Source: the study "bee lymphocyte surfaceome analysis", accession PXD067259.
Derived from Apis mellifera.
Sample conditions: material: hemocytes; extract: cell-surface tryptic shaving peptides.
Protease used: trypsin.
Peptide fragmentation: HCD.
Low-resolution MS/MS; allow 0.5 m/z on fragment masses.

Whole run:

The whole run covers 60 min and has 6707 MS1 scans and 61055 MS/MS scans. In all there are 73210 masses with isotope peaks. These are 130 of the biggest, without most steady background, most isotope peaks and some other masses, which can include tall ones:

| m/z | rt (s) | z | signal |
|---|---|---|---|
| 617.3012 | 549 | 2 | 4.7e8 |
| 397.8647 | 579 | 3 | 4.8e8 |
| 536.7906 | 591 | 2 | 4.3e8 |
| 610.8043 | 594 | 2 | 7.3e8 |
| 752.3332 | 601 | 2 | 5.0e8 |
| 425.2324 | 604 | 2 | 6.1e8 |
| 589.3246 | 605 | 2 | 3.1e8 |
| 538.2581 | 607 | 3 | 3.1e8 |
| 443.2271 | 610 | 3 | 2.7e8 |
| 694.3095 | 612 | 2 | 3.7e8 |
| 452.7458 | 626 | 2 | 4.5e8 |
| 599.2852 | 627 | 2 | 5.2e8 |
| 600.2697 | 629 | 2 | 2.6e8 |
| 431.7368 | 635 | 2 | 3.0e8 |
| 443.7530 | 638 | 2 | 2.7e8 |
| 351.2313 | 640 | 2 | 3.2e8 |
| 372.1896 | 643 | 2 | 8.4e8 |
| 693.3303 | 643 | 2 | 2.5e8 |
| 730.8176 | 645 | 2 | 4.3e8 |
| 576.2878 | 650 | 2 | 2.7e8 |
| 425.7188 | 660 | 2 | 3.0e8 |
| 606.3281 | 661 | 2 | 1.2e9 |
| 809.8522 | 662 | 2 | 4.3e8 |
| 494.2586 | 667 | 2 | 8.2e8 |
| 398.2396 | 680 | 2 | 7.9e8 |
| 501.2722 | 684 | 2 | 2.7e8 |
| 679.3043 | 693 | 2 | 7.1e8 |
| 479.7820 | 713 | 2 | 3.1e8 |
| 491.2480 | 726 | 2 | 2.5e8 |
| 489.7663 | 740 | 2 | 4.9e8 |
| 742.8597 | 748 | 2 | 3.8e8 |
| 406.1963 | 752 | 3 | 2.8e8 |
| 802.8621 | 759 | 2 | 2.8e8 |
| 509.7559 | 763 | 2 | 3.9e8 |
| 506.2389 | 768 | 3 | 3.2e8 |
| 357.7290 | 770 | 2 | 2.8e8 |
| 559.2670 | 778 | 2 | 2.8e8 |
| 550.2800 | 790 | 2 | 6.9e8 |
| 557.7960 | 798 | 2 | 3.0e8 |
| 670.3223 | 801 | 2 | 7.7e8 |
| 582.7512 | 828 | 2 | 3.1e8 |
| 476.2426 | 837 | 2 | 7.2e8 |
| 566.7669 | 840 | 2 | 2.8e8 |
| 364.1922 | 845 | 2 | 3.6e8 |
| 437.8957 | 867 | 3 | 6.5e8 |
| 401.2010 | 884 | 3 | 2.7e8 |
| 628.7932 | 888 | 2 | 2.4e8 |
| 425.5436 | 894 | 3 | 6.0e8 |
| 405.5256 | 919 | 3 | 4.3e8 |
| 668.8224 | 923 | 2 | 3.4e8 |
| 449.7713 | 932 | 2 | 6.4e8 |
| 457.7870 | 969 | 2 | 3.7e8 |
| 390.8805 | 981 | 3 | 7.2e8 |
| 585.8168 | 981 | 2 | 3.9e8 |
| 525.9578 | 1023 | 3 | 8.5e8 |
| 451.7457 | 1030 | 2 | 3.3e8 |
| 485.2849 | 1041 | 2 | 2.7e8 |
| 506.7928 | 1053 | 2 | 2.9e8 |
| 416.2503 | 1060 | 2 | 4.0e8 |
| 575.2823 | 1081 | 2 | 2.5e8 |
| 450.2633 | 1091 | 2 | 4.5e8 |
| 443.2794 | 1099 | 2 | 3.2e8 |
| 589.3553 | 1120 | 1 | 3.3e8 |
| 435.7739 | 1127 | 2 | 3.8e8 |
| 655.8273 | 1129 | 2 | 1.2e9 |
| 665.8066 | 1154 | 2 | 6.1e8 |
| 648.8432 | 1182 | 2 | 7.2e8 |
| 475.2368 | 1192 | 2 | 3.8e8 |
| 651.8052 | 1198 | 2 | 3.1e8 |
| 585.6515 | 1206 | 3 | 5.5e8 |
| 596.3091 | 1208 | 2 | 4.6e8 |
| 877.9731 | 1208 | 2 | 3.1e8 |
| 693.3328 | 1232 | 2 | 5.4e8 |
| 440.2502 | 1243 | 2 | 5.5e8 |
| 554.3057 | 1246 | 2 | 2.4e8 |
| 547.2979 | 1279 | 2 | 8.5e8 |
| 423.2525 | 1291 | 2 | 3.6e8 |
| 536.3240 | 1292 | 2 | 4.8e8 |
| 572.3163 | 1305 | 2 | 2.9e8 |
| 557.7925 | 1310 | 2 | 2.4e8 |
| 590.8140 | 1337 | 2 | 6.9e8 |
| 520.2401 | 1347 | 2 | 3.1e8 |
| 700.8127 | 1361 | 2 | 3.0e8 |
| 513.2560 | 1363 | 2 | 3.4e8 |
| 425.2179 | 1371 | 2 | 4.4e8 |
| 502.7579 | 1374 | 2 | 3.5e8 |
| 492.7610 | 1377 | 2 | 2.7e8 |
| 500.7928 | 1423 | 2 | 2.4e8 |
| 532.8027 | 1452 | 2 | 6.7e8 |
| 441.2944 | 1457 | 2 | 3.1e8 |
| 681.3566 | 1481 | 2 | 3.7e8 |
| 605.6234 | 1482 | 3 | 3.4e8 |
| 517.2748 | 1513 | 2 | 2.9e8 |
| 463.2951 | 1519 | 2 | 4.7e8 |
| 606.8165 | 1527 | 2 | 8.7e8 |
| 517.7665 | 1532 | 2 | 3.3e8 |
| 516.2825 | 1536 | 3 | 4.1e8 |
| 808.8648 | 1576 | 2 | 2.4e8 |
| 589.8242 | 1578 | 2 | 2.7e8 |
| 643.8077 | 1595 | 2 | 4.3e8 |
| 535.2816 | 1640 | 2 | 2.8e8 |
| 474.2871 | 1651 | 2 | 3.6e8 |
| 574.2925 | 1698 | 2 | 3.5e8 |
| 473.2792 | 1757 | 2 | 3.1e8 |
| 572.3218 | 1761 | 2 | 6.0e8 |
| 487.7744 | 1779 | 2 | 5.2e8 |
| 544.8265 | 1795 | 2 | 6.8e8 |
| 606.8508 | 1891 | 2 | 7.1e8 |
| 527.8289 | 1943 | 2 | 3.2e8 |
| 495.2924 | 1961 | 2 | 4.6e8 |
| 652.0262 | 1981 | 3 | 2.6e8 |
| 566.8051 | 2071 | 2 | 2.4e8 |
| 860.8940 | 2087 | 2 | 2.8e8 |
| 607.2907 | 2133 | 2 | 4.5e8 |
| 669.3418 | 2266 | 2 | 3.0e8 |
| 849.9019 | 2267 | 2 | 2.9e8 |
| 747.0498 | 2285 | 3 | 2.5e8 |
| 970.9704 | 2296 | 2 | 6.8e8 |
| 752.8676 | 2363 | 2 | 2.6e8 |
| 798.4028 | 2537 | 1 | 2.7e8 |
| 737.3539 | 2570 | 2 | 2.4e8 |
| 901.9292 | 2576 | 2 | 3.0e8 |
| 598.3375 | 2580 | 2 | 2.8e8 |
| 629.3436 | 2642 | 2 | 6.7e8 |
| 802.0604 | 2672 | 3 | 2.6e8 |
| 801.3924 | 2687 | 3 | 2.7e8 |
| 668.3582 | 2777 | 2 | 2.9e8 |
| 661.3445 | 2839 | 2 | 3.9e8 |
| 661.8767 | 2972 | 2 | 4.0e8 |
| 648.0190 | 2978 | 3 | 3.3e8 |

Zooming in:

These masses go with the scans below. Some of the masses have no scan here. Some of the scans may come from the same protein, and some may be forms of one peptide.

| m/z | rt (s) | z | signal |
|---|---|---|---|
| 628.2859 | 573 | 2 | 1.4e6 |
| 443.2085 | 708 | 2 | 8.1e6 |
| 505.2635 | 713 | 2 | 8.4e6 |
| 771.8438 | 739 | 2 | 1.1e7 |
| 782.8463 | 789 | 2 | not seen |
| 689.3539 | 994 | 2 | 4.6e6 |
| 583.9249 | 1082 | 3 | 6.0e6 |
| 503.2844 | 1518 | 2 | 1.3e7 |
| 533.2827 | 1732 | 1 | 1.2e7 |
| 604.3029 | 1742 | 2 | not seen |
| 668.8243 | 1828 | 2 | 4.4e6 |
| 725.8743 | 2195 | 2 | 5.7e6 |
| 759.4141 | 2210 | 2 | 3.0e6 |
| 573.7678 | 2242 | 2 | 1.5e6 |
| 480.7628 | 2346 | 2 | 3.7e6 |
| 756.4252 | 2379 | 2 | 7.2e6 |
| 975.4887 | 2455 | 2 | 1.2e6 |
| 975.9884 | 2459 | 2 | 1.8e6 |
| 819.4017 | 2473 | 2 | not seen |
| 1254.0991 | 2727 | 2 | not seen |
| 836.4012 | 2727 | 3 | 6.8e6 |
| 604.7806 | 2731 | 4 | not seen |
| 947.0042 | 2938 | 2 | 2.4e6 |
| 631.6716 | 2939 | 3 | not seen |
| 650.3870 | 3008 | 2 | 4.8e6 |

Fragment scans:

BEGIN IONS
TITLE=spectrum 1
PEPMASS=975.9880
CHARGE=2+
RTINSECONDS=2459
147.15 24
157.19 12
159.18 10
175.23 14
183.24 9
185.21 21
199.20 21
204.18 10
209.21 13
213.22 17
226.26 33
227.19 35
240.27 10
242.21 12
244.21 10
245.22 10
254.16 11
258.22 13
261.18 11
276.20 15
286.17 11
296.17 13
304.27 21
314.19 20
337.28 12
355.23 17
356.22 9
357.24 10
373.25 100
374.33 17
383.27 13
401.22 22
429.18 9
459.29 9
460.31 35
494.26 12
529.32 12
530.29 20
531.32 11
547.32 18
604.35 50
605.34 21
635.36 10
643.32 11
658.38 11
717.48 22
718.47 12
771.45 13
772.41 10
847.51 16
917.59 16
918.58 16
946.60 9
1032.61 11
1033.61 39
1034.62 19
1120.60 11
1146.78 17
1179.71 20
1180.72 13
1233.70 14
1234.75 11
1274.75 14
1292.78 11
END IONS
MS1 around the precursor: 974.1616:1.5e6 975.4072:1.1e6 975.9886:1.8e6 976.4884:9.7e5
Likeliest peptide: KPSSEELFDSLIGSSPEK picked at isotope +1 - 99%
Assignments:
147.15  y1
276.20  y2
373.25  y3
460.31  y4
547.32  y5
604.35  y6
717.48  y7
917.59  y9
459.29  y9²⁺
1032.61  y10
1179.71  y11
1292.78  y12
226.26  b2
529.32  b5
658.38  b6
771.45  b7
918.58  b8
1033.61  b9
1120.60  b10
1233.70  b11
258.22  y2-H2O
530.29  y5-NH3
1274.75  y12-H2O
209.21  b2-NH3
296.17  b3-NH3
383.27  b4-NH3
374.33  y3 13C
605.34  y6 13C
718.47  y7 13C
1034.62  b9 13C
1180.72  y11 13C
1234.75  b11 13C

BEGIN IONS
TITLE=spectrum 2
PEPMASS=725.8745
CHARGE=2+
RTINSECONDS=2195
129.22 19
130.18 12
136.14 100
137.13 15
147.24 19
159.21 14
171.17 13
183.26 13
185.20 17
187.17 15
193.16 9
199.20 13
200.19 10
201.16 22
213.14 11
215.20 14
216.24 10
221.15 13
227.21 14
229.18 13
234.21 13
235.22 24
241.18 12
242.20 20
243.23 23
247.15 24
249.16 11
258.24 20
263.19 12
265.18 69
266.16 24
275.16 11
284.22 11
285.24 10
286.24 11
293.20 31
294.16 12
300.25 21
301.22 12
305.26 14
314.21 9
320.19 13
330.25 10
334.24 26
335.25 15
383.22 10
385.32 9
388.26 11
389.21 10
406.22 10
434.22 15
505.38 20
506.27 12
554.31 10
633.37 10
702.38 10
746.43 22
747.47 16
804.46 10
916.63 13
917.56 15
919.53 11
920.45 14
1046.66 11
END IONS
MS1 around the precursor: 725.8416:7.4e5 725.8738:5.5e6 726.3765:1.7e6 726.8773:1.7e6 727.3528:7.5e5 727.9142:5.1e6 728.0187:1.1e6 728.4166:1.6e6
Likeliest peptide: EYLEGILQAEASK - 99%
Assignments:
147.24  y1
234.21  y2
305.26  y3
434.22  y4
505.38  y5
633.37  y6
746.43  y7
916.63  y9
293.20  b2
406.22  b3
129.22  y1-H2O
275.16  b2-H2O
388.26  b3-H2O
265.18  a2
136.14  imm Y

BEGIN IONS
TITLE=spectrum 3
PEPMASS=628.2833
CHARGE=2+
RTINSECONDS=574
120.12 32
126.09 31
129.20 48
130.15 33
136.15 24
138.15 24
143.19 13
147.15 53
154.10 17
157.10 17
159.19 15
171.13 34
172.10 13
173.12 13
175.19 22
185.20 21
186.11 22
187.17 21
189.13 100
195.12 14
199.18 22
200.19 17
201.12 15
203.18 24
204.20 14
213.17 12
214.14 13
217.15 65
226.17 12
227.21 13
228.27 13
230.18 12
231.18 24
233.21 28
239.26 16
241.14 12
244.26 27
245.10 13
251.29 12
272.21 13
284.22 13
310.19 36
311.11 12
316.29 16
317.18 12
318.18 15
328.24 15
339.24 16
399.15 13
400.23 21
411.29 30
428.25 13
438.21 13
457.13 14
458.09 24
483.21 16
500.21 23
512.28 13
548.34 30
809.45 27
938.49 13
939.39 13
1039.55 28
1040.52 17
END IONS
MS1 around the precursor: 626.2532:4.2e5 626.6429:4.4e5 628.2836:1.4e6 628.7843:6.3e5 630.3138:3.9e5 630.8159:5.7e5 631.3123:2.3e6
Likeliest peptide: SETENFHTYK - 99%
Assignments:
147.15  y1
310.19  y2
411.29  y3
548.34  y4
809.45  y6
938.49  y7
1039.55  y8
217.15  b2
318.18  b3
129.20  y1-H2O
199.18  b2-H2O
189.13  a2
120.12  imm F
136.15  imm Y
1040.52  y8 13C

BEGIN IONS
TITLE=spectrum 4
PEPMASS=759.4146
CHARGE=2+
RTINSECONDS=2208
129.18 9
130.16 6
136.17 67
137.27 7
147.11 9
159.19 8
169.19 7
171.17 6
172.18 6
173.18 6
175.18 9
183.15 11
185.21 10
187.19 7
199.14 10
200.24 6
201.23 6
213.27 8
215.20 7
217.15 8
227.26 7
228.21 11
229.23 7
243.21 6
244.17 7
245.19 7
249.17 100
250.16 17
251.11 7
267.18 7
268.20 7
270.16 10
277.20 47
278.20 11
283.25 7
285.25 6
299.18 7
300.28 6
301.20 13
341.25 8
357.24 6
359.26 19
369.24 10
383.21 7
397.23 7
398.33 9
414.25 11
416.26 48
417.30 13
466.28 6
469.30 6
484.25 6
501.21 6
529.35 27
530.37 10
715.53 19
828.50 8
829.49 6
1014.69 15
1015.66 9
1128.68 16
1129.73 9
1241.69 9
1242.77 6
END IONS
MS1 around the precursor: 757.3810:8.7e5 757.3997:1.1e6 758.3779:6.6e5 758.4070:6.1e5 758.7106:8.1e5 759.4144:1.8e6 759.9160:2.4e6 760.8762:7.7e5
Likeliest peptide: YIINGEISVIGPDK - 99%
Assignments:
147.11  y1
359.26  y3
416.26  y4
529.35  y5
715.53  y7
828.50  y8
1014.69  y10
1128.68  y11
1241.69  y12
277.20  b2
129.18  y1-H2O
244.17  y2-H2O
245.19  y2-NH3
341.25  y3-H2O
398.33  y4-H2O
249.17  a2
417.30  y4 13C
530.37  y5 13C
1015.66  y10 13C
1129.73  y11 13C
1242.77  y12 13C

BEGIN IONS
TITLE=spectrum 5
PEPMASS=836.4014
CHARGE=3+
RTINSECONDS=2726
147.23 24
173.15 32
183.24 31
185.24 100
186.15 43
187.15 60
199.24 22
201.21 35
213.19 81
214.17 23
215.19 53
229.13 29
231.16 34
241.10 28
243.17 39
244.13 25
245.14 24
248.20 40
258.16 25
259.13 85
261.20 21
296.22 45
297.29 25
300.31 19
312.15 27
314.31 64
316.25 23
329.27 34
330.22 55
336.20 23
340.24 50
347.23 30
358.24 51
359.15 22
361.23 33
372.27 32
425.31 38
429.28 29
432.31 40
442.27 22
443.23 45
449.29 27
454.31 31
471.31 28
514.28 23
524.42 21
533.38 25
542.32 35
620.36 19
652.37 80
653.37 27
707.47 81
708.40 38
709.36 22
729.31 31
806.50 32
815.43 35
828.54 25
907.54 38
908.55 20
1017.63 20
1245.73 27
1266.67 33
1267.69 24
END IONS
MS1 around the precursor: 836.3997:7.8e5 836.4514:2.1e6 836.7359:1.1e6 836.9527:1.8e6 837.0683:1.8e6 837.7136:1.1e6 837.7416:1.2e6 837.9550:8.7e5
Likeliest peptide: EEVLEEVAENVDDETVSSTAITK - 99%
Assignments:
147.23  y1
248.20  y2
361.23  y3
432.31  y4
533.38  y5
620.36  y6
707.47  y7
806.50  y8
907.54  y9
454.31  y9²⁺
1266.67  y12
259.13  b2
358.24  b3
471.31  b4
729.31  b6
828.54  b7
241.10  b2-H2O
231.16  a2
330.22  a3
708.40  y7 13C
908.55  y9 13C
1267.69  y12 13C

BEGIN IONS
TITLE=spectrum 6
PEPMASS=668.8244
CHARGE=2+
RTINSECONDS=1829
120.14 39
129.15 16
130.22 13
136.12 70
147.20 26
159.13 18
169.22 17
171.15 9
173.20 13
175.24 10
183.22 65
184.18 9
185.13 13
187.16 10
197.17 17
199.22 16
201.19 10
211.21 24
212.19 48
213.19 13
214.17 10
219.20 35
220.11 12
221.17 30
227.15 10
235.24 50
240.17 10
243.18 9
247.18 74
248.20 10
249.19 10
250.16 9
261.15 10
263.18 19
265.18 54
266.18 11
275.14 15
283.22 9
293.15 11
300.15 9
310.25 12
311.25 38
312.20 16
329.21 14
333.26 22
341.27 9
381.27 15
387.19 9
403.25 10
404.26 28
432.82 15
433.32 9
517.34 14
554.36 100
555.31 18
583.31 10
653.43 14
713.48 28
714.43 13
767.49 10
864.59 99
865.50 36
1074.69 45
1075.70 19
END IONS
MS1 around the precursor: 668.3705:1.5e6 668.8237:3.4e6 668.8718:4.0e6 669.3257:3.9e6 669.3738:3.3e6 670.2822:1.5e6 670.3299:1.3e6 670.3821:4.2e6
Likeliest peptide: EYESDPVLAWK - 99%
Assignments:
147.20  y1
333.26  y2
517.34  y4
713.48  y6
293.15  b2
129.15  y1-H2O
387.19  y3-NH3
275.14  b2-H2O
265.18  a2
404.26  y3 or b3-H2O
136.12  imm Y
159.13  imm W
714.43  y6 13C

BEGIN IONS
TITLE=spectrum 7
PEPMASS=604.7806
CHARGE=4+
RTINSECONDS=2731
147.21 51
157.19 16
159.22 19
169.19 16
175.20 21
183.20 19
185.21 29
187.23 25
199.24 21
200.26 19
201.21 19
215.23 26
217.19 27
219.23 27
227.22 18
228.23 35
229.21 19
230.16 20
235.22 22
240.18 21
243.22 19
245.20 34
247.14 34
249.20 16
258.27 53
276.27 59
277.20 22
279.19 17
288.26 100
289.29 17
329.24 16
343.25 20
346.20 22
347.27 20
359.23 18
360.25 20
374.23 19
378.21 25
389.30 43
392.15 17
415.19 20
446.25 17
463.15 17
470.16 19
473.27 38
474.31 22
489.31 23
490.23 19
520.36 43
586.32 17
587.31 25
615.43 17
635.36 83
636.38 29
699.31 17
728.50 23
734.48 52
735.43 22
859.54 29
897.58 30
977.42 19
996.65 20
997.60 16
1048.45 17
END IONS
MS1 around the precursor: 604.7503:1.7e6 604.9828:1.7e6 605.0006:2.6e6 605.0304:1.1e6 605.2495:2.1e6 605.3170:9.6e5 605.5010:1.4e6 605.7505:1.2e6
Likeliest peptide: no confident match

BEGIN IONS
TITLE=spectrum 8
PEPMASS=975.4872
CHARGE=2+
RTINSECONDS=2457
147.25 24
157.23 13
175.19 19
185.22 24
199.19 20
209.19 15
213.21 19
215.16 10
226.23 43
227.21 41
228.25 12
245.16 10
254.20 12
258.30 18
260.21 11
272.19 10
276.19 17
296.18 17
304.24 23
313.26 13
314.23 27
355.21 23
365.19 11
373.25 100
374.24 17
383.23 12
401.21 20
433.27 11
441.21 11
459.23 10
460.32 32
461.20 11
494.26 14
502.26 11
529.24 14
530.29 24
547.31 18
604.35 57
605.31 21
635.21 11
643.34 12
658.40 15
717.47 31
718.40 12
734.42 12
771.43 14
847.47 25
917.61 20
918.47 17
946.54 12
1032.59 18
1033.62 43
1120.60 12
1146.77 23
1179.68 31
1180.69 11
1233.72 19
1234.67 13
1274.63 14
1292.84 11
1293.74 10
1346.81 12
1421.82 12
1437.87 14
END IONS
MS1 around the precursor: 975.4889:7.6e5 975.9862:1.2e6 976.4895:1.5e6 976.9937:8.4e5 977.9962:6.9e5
Likeliest peptide: KPSSEELFDSLIGSSPEK - 99%
Assignments:
147.25  y1
276.19  y2
373.25  y3
460.32  y4
547.31  y5
604.35  y6
717.47  y7
917.61  y9
459.23  y9²⁺
1032.59  y10
1179.68  y11
1292.84  y12
1421.82  y13
226.23  b2
313.26  b3
529.24  b5
658.40  b6
771.43  b7
1033.62  b9
1120.60  b10
1233.72  b11
1346.81  b12
530.29  y5-NH3
209.19  b2-NH3
296.18  b3-NH3
383.23  b4-NH3
374.24  y3 13C
461.20  y4 13C
605.31  y6 13C
718.40  y7 13C
1180.69  y11 13C
1234.67  b11 13C
1293.74  y12 13C

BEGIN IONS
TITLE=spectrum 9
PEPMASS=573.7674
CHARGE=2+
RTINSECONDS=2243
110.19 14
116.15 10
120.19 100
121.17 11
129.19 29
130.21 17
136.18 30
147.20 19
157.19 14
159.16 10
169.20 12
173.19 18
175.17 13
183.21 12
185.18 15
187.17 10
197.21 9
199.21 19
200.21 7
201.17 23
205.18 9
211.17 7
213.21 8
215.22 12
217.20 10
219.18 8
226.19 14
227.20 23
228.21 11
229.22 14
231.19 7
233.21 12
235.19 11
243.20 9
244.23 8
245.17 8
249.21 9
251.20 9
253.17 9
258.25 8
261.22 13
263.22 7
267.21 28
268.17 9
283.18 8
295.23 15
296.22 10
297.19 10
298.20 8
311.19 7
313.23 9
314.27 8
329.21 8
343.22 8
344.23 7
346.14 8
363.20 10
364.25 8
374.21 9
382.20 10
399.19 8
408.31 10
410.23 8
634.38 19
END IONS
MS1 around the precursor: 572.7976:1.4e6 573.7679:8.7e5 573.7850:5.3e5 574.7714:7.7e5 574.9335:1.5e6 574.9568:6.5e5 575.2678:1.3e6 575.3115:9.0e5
Likeliest peptide: FFSMPEFNK - 99%
Assignments:
147.20  y1
261.22  y2
408.31  y3
634.38  y5
295.23  b2
382.20  b3
129.19  y1-H2O
243.20  y2-H2O
267.21  a2

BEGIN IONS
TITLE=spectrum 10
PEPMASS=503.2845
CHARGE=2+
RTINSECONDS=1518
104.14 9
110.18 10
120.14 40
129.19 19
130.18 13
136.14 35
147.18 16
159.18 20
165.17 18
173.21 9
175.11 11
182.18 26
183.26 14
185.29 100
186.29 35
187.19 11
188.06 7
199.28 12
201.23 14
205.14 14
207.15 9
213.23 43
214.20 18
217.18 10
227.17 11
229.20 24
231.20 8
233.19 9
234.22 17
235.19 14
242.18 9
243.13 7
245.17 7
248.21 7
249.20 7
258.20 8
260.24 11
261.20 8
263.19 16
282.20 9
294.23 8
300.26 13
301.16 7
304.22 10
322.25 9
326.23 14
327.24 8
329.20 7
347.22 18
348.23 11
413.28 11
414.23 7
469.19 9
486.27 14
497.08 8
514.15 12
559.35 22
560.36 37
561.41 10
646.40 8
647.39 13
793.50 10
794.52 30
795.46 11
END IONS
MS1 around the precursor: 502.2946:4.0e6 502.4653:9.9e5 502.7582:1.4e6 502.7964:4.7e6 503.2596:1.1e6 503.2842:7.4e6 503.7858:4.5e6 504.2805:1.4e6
Likeliest peptide: VIFSPDLSK - 99%
Assignments:
147.18  y1
234.22  y2
347.22  y3
559.35  y5
646.40  y6
793.50  y7
213.23  b2
129.19  y1-H2O
217.18  y2-NH3
329.20  y3-H2O
185.29  a2
120.14  imm F

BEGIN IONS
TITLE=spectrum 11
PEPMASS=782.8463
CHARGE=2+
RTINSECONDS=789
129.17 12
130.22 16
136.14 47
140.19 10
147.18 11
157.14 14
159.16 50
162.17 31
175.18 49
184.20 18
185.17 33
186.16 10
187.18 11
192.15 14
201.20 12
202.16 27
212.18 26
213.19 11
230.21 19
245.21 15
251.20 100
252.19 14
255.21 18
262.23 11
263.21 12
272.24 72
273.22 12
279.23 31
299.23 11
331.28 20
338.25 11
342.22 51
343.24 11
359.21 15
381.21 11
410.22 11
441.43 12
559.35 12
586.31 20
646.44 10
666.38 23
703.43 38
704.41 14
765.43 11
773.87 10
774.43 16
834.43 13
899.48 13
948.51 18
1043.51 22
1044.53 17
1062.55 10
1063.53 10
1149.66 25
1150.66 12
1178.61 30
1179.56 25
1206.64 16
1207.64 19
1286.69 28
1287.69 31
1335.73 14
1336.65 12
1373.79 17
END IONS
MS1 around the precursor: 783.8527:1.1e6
Likeliest peptide: QTWSNNMGSASEPR - 99%
Assignments:
175.18  y1
272.24  y2
559.35  y5
646.44  y6
703.43  y7
834.43  y8
948.51  y9
1062.55  y10
1149.66  y11
1335.73  y12
230.21  b2
157.14  y1-H2O
255.21  y2-NH3
212.18  b2-H2O
202.16  a2
773.87  precursor-H2O²⁺
159.16  imm W
704.41  y7 13C
1150.66  y11 13C
1336.65  y12 13C

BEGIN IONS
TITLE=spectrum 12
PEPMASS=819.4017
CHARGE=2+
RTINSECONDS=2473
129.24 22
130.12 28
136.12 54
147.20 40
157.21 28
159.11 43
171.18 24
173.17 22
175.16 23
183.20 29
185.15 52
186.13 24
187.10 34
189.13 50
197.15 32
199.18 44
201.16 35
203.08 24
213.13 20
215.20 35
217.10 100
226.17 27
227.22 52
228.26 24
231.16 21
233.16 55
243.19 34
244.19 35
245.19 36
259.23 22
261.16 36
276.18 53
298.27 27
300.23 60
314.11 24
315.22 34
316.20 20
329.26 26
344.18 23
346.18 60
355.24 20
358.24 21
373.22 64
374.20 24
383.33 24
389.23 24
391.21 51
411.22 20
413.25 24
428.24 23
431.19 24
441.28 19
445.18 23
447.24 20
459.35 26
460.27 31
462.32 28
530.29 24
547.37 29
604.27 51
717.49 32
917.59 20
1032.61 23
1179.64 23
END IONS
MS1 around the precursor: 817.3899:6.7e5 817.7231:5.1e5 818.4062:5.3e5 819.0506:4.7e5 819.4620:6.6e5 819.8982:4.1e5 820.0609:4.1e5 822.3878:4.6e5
Compared with scan 8, the neutral mass is about 312.17 Da lighter. Recurring here: scan 8's y3, y4, y5, y6, y7, y9, y10 and y11. Shifted by that mass: that scan's b5 to 217.10 (b2 here), b6 to 346.18 (b3 here).
Likeliest peptide: SEELFDSLIGSSPEK - 99%
Assignments:
147.20  y1
276.18  y2
373.22  y3
460.27  y4
547.37  y5
604.27  y6
717.49  y7
917.59  y9
1032.61  y10
1179.64  y11
217.10  b2
346.18  b3
130.12  y1-NH3
259.23  y2-NH3
355.24  y3-H2O
530.29  y5-NH3
199.18  b2-H2O
441.28  b4-H2O
189.13  a2
431.19  a4
459.35  b4 or y9²⁺

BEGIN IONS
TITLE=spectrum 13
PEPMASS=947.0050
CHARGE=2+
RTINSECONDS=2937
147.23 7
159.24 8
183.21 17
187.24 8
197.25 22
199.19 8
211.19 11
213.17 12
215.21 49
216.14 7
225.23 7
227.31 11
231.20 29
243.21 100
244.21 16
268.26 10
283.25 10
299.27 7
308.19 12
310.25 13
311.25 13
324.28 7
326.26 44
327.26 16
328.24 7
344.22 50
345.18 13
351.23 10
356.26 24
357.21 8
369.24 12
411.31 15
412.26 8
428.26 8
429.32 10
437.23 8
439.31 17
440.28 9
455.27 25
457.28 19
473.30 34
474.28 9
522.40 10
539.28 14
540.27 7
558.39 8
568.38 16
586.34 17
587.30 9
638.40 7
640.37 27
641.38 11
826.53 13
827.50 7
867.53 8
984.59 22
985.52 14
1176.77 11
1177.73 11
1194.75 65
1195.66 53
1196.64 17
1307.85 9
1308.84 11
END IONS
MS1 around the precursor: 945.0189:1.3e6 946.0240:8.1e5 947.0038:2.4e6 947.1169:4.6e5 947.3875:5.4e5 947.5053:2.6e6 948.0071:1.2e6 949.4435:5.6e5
Likeliest peptide: IEITELPIGTWTQTYK - 99%
Assignments:
147.23  y1
310.25  y2
411.31  y3
539.28  y4
640.37  y5
826.53  y6
984.59  y8
1194.75  y10
1307.85  y11
243.21  b2
356.26  b3
457.28  b4
586.34  b5
522.40  y4-NH3
225.23  b2-H2O
439.31  b4-H2O
568.38  b5-H2O
215.21  a2
429.32  a4
558.39  a5
159.24  imm W
357.21  b3 13C
540.27  y4 13C
641.38  y5 13C
827.50  y6 13C
985.52  y8 13C
1195.66  y10 13C

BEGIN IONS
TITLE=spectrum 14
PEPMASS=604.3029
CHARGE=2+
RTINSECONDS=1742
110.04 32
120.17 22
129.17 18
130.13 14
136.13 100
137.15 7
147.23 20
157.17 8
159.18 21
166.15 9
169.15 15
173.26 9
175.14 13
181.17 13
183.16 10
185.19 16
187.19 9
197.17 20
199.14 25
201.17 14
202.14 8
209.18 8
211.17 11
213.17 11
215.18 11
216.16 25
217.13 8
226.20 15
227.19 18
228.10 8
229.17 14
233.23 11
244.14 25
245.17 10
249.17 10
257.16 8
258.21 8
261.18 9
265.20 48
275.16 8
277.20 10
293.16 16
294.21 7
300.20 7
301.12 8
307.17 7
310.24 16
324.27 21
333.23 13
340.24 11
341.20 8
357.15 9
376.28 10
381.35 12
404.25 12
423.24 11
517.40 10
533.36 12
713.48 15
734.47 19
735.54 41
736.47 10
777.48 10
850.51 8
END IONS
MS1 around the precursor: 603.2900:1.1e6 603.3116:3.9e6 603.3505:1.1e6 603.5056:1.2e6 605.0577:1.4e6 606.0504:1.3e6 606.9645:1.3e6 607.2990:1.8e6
Relative to scan 6, this peptide measures about 129.04 Da lighter. Recurring here: scan 6's y1, y2, y4 and y6.
Likeliest peptide: YESDPVLAWK - 99%
Assignments:
147.23  y1
333.23  y2
404.25  y3
517.40  y4
713.48  y6
293.16  b2
129.17  y1-H2O
275.16  b2-H2O
265.20  a2
159.18  imm W

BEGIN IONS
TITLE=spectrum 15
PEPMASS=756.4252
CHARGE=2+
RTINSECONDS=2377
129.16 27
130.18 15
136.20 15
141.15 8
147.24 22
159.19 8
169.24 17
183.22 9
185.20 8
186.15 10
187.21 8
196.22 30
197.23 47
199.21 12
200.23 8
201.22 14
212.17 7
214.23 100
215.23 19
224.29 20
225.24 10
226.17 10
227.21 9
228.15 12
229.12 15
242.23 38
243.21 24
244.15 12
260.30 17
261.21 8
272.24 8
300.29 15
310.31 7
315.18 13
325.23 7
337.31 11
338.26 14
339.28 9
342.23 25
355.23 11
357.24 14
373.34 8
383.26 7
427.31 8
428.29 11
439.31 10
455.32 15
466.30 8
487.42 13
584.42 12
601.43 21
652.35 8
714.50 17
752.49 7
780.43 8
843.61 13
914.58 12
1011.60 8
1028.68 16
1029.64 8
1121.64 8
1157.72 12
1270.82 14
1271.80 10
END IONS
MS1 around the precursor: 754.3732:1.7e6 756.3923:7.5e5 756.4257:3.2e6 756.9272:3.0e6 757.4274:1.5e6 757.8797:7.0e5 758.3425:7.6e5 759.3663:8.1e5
Likeliest peptide: QILENAEINNLIK - 99%
Assignments:
147.24  y1
260.30  y2
373.34  y3
487.42  y4
601.43  y5
714.50  y6
843.61  y7
914.58  y8
1028.68  y9
1157.72  y10
1270.82  y11
242.23  b2
355.23  b3
129.16  y1-H2O
584.42  y5-NH3
1011.60  y9-NH3
224.29  b2-H2O
337.31  b3-H2O
338.26  b3-NH3
466.30  b4-H2O
652.35  b6-NH3
780.43  b7-H2O
1121.64  b10-H2O
214.23  a2
1029.64  y9 13C
1271.80  y11 13C

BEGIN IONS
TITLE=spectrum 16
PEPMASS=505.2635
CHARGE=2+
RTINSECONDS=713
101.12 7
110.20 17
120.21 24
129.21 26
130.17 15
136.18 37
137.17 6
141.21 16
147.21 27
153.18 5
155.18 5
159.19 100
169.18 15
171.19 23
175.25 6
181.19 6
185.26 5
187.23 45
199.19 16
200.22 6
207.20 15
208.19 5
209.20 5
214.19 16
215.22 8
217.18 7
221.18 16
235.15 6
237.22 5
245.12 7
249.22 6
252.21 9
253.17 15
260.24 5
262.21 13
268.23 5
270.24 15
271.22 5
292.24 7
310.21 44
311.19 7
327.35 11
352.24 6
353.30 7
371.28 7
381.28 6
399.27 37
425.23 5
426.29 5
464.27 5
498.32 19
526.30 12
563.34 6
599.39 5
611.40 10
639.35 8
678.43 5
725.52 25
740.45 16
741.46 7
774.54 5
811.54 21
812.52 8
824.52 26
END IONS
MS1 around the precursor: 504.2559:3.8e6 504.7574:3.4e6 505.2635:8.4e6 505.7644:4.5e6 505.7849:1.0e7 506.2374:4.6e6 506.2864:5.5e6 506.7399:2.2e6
Likeliest peptide: TPATITDYK - 99%
Assignments:
147.21  y1
310.21  y2
425.23  y3
526.30  y4
639.35  y5
740.45  y6
811.54  y7
199.19  b2
270.24  b3
371.28  b4
129.21  y1-H2O
292.24  y2-H2O
181.19  b2-H2O
252.21  b3-H2O
253.17  b3-NH3
353.30  b4-H2O
171.19  a2
136.18  imm Y
741.46  y6 13C
812.52  y7 13C

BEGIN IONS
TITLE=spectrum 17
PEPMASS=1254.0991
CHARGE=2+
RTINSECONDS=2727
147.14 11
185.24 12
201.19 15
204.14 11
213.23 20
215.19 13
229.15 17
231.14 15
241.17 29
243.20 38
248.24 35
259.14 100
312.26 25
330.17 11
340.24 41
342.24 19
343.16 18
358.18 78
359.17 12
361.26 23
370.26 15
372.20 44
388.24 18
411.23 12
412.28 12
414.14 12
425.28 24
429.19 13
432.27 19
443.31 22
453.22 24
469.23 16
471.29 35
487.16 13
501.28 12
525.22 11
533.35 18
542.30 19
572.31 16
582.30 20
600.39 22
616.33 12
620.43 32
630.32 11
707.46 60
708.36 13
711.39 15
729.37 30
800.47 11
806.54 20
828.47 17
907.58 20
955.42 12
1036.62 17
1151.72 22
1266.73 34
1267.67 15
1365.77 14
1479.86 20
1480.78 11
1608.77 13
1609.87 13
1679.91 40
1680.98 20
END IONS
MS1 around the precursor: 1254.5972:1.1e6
The same neutral mass as scan 5, at another charge and at about the same time. The peaks in common include that scan's y3, y4, y5, y6, y7, y8, y9 and y12.
Likeliest peptide: EEVLEEVAENVDDETVSSTAITK - 99%
Assignments:
147.14  y1
248.24  y2
361.26  y3
432.27  y4
533.35  y5
620.43  y6
707.46  y7
806.54  y8
907.58  y9
1036.62  y10
1151.72  y11
1266.73  y12
1365.77  y13
1479.86  y14
1608.77  y15
1679.91  y16
259.14  b2
358.18  b3
471.29  b4
600.39  b5
729.37  b6
828.47  b7
241.17  b2-H2O
340.24  b3-H2O
453.22  b4-H2O
582.30  b5-H2O
711.39  b6-H2O
231.14  a2
330.17  a3
443.31  a4
572.31  a5
800.47  a7
359.17  b3 13C
708.36  y7 13C
1267.67  y12 13C
1480.78  y14 13C
1609.87  y15 13C
1680.98  y16 13C

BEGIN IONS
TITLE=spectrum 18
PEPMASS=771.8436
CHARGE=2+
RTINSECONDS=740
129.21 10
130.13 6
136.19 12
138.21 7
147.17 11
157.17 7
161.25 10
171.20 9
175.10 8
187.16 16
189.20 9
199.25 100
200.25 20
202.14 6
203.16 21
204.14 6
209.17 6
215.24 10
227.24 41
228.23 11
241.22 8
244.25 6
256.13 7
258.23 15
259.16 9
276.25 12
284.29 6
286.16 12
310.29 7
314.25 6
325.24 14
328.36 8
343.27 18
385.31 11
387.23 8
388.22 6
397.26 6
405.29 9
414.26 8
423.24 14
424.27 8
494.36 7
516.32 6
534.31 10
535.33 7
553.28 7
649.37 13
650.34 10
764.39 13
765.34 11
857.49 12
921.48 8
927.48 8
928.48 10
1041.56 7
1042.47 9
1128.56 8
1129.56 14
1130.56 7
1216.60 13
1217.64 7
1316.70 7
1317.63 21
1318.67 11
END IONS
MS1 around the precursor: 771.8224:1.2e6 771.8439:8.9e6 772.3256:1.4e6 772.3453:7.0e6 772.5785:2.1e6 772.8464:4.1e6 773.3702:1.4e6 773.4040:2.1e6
Likeliest peptide: LLTSSNYDDEEEK - 99%
Assignments:
147.17  y1
276.25  y2
405.29  y3
534.31  y4
649.37  y5
764.39  y6
927.48  y7
1041.56  y8
1128.56  y9
1316.70  y11
227.24  b2
328.36  b3
129.21  y1-H2O
258.23  y2-H2O
387.23  y3-H2O
516.32  y4-H2O
209.17  b2-H2O
310.29  b3-H2O
397.26  b4-H2O
199.25  a2
136.19  imm Y

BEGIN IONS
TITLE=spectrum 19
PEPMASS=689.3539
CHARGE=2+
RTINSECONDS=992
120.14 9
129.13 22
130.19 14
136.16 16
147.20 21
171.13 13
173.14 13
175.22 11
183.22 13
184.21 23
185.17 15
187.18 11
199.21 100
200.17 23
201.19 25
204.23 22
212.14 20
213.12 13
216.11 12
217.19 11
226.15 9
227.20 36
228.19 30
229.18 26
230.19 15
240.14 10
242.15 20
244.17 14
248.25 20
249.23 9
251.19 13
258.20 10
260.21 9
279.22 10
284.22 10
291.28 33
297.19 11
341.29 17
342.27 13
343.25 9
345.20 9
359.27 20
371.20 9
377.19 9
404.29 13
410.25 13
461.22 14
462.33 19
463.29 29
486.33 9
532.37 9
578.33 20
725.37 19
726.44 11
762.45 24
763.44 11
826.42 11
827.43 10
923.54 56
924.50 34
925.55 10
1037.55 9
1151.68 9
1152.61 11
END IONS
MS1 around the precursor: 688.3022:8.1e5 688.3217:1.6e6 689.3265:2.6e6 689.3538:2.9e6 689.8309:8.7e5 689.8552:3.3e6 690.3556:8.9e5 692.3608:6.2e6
Likeliest peptide: LINNPTFDSQTK - 99%
Assignments:
147.20  y1
248.25  y2
463.29  y4
578.33  y5
725.37  y6
826.42  y7
923.54  y8
462.33  y8²⁺
1037.55  y9
1151.68  y10
227.20  b2
341.29  b3
129.13  y1-H2O
359.27  y3-NH3
199.21  a2
120.14  imm F
726.44  y6 13C
924.50  y8 13C

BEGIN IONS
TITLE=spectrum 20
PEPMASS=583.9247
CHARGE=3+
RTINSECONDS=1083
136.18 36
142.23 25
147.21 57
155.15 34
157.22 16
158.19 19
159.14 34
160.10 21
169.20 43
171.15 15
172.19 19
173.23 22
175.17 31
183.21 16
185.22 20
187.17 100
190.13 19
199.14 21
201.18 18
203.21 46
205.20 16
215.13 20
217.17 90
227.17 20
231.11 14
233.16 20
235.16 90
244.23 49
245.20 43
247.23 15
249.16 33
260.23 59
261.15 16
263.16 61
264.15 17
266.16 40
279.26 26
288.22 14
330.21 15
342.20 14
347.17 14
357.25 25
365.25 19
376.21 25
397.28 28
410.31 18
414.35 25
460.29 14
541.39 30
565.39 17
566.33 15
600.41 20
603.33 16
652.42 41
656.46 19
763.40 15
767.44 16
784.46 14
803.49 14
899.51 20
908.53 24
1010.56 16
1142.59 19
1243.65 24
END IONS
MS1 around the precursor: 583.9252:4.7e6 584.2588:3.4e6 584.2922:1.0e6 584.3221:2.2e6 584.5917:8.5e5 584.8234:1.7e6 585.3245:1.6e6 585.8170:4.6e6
Likeliest peptide: MMIMTDQDQDGSHIK - 99%
Assignments:
147.21  y1
260.23  y2
397.28  y3
199.14  y3²⁺
541.39  y5
656.46  y6
784.46  y7
899.51  y8
1142.59  y10
1243.65  y11
263.16  b2
376.21  b3
767.44  y7-NH3
235.16  a2

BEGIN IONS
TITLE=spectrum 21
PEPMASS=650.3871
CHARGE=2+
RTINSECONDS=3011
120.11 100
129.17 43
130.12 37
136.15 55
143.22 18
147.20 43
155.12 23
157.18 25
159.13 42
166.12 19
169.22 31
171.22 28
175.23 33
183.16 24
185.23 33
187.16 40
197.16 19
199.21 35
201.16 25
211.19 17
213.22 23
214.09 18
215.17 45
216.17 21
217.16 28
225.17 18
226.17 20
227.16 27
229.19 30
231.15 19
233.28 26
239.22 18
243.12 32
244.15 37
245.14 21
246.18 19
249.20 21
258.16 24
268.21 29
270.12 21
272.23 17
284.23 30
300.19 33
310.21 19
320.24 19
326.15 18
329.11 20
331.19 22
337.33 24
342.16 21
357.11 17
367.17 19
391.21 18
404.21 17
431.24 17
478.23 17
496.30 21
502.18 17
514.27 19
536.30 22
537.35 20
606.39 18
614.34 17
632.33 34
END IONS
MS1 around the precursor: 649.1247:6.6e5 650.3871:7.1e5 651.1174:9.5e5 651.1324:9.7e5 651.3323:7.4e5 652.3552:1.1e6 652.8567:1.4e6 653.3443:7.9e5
Likeliest peptide: unassigned

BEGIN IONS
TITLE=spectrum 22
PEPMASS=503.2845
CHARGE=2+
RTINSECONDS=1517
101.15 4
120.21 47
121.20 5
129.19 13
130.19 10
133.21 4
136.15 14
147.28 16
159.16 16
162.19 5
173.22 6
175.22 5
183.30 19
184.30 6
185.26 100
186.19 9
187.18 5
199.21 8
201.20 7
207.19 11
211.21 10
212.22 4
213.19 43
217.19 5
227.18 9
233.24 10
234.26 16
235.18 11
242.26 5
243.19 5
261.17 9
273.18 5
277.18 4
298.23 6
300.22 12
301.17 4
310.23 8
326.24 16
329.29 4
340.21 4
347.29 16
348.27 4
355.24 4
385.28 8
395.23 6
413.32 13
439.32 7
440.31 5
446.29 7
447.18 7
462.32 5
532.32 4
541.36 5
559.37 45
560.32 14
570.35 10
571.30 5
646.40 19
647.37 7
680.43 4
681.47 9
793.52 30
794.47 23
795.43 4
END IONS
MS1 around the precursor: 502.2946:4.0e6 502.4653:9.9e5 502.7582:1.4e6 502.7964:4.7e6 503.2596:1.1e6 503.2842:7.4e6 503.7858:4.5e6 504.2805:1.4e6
The same precursor as scan 10 and at about the same time. Shared peaks include scan 10's b2, y1, y2, y3, y5, y6 and y7.
Likeliest peptide: VIFSPDLSK - 99%
Assignments:
147.28  y1
234.26  y2
347.29  y3
462.32  y4
559.37  y5
646.40  y6
793.52  y7
213.19  b2
129.19  y1-H2O
217.19  y2-NH3
329.29  y3-H2O
541.36  y5-H2O
185.26  a2
120.21  imm F
560.32  y5 13C
647.37  y6 13C

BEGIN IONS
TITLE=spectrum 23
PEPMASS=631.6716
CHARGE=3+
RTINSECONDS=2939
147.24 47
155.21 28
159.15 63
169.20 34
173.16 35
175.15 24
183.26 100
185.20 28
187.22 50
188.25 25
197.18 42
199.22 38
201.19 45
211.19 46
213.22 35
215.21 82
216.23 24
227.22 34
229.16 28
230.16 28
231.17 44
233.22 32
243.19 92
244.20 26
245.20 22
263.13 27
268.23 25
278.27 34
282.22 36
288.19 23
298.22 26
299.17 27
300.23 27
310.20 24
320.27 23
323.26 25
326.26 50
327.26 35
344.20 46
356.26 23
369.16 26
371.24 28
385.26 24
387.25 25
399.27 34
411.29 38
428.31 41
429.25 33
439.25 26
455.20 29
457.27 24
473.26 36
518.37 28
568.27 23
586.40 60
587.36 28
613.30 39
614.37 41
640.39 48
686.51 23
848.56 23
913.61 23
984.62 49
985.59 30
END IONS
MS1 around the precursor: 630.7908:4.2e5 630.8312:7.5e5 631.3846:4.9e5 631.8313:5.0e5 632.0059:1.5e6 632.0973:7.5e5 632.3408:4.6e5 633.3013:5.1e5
The same neutral mass as scan 13, at another charge and at about the same time. Shared peaks include that scan's b3, b4, b5, y1, y2, y3, y5 and y8.
Likeliest peptide: IEITELPIGTWTQTYK - 99%
Assignments:
147.24  y1
310.20  y2
411.29  y3
640.39  y5
984.62  y8
243.19  b2
356.26  b3
457.27  b4
586.40  b5
439.25  b4-H2O
568.27  b5-H2O
215.21  a2
159.15  imm W
587.36  b5 13C
985.59  y8 13C

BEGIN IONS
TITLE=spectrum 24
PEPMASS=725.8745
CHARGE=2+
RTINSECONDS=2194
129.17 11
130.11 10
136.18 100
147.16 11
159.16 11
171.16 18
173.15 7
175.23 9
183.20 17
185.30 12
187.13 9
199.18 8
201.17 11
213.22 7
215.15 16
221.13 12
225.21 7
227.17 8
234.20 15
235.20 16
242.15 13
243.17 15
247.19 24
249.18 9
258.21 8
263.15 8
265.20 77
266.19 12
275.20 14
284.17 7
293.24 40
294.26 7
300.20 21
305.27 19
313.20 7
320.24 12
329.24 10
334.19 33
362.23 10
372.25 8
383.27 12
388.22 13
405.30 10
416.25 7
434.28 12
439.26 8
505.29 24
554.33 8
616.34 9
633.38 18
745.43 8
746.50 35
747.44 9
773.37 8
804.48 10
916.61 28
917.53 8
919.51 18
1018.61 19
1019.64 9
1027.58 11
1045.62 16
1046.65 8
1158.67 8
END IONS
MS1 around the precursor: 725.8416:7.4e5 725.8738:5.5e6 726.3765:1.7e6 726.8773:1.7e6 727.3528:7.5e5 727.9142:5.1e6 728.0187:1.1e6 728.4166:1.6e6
Same precursor as scan 2 and at about the same time. Shared peaks include that scan's y1, y2, y3, y4, y5, y6, y7 and y9.
Likeliest peptide: EYLEGILQAEASK - 99%
Assignments:
147.16  y1
234.20  y2
305.27  y3
434.28  y4
505.29  y5
633.38  y6
746.50  y7
916.61  y9
1045.62  y10
1158.67  y11
293.24  b2
129.17  y1-H2O
416.25  y4-H2O
616.34  y6-NH3
1027.58  y10-H2O
275.20  b2-H2O
388.22  b3-H2O
265.20  a2
136.18  imm Y
747.44  y7 13C
917.53  y9 13C
1046.65  y10 13C

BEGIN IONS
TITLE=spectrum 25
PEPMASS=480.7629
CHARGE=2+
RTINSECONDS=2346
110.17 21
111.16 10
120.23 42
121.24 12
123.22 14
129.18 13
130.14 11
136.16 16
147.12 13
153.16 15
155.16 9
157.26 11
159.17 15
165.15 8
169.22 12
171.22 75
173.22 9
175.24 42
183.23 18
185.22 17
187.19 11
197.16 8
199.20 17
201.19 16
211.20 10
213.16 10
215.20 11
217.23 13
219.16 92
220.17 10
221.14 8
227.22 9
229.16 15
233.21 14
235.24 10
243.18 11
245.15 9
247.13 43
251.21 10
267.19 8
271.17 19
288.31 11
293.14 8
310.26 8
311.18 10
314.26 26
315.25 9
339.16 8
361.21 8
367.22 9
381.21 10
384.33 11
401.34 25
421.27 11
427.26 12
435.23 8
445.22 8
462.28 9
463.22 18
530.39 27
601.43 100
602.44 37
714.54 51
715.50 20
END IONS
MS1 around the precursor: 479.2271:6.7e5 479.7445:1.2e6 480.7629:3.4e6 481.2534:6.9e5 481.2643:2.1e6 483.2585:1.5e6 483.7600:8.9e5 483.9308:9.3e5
Likeliest peptide: DMIAELIR - 98%
Assignments:
175.24  y1
288.31  y2
401.34  y3
530.39  y4
601.43  y5
714.54  y6
247.13  b2
384.33  y3-NH3
229.16  b2-H2O
219.16  a2
602.44  y5 13C
715.50  y6 13C

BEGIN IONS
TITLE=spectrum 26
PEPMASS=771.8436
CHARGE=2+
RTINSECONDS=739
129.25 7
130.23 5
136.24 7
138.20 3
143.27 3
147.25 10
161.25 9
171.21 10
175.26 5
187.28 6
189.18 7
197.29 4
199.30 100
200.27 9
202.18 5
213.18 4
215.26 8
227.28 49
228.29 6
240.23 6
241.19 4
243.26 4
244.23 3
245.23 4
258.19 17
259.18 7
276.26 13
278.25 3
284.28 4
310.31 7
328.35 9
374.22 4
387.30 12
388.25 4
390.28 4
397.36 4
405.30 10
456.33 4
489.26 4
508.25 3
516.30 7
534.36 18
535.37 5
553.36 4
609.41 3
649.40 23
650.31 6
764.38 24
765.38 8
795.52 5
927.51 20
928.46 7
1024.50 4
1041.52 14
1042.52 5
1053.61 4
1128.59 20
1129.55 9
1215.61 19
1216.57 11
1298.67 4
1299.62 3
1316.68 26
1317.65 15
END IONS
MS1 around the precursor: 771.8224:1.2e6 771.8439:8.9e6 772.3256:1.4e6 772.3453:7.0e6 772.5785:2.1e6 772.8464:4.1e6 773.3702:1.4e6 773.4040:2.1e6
Same precursor as scan 18 and at about the same time. Recurring here: scan 18's y3, y4, y5, y6, y7, y8, y9 and y11.
Likeliest peptide: LLTSSNYDDEEEK - 99%
Assignments:
147.25  y1
276.26  y2
405.30  y3
534.36  y4
649.40  y5
764.38  y6
927.51  y7
1041.52  y8
1128.59  y9
1215.61  y10
1316.68  y11
227.28  b2
328.35  b3
129.25  y1-H2O
258.19  y2-H2O
516.30  y4-H2O
1024.50  y8-NH3
1298.67  y11-H2O
310.31  b3-H2O
397.36  b4-H2O
199.30  a2
387.30  y3-H2O or a4
136.24  imm Y
535.37  y4 13C
650.31  y5 13C
765.38  y6 13C
928.46  y7 13C
1042.52  y8 13C
1129.55  y9 13C
1216.57  y10 13C
1317.65  y11 13C

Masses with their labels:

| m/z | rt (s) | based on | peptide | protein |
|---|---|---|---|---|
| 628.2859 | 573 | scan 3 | SETENFHTYK | DNA topoisomerase 2 (A0A7M7L5G0) |
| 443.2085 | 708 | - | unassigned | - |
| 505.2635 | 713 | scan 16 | TPATITDYK | DNA topoisomerase 2 (A0A7M7L5G0) |
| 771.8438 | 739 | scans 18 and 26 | LLTSSNYDDEEEK | DNA topoisomerase 2 (A0A7M7L5G0) |
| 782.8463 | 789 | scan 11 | QTWSNNMGSASEPR | DNA topoisomerase 2 (A0A7M7L5G0) |
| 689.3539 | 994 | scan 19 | LINNPTFDSQTK | DNA topoisomerase 2 (A0A7M7L5G0) |
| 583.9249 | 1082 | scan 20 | MMIMTDQDQDGSHIK | DNA topoisomerase 2 (A0A7M7L5G0) |
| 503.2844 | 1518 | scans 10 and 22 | VIFSPDLSK | DNA topoisomerase 2 (A0A7M7L5G0) |
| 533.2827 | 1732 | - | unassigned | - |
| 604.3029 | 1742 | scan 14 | YESDPVLAWK | DNA topoisomerase 2 (A0A7M7L5G0) |
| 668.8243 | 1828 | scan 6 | EYESDPVLAWK | DNA topoisomerase 2 (A0A7M7L5G0) |
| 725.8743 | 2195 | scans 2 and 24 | EYLEGILQAEASK | DNA topoisomerase 2 (A0A7M7L5G0) |
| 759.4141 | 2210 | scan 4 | YIINGEISVIGPDK | DNA topoisomerase 2 (A0A7M7L5G0) |
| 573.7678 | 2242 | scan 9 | FFSMPEFNK | DNA topoisomerase 2 (A0A7M7L5G0) |
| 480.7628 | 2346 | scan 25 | DMIAELIR | DNA topoisomerase 2 (A0A7M7L5G0) |
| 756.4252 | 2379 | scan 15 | QILENAEINNLIK | DNA topoisomerase 2 (A0A7M7L5G0) |
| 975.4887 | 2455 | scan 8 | KPSSEELFDSLIGSSPEK | DNA topoisomerase 2 (A0A7M7L5G0) |
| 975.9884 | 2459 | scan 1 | KPSSEELFDSLIGSSPEK picked at isotope +1 | DNA topoisomerase 2 (A0A7M7L5G0) |
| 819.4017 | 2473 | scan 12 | SEELFDSLIGSSPEK | DNA topoisomerase 2 (A0A7M7L5G0) |
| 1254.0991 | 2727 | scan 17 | EEVLEEVAENVDDETVSSTAITK | DNA topoisomerase 2 (A0A7M7L5G0) |
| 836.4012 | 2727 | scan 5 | EEVLEEVAENVDDETVSSTAITK | DNA topoisomerase 2 (A0A7M7L5G0) |
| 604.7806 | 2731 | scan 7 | unassigned | - |
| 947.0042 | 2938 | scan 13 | IEITELPIGTWTQTYK | DNA topoisomerase 2 (A0A7M7L5G0) |
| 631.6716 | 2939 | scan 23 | IEITELPIGTWTQTYK | DNA topoisomerase 2 (A0A7M7L5G0) |
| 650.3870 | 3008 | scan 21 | unassigned | - |

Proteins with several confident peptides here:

- Scans 1, 2, 3, 4, 5, 6, 8, 9, 10, 11, 12, 13, 14, 15, 16, 17, 18, 19, 20, 22, 23, 24, 25 and 26: 18 peptides of DNA topoisomerase 2 (LOC724215, A0A7M7L5G0). These scans cover residues 155-167, 202-215, 227-235, 377-388, 510-522, 546-560, 599-607, 610-619, 917-946, 960-968, 1045-1057, 1082-1089, 1091-1101, 1107-1129 and 1389-1406 of its 1516 residues.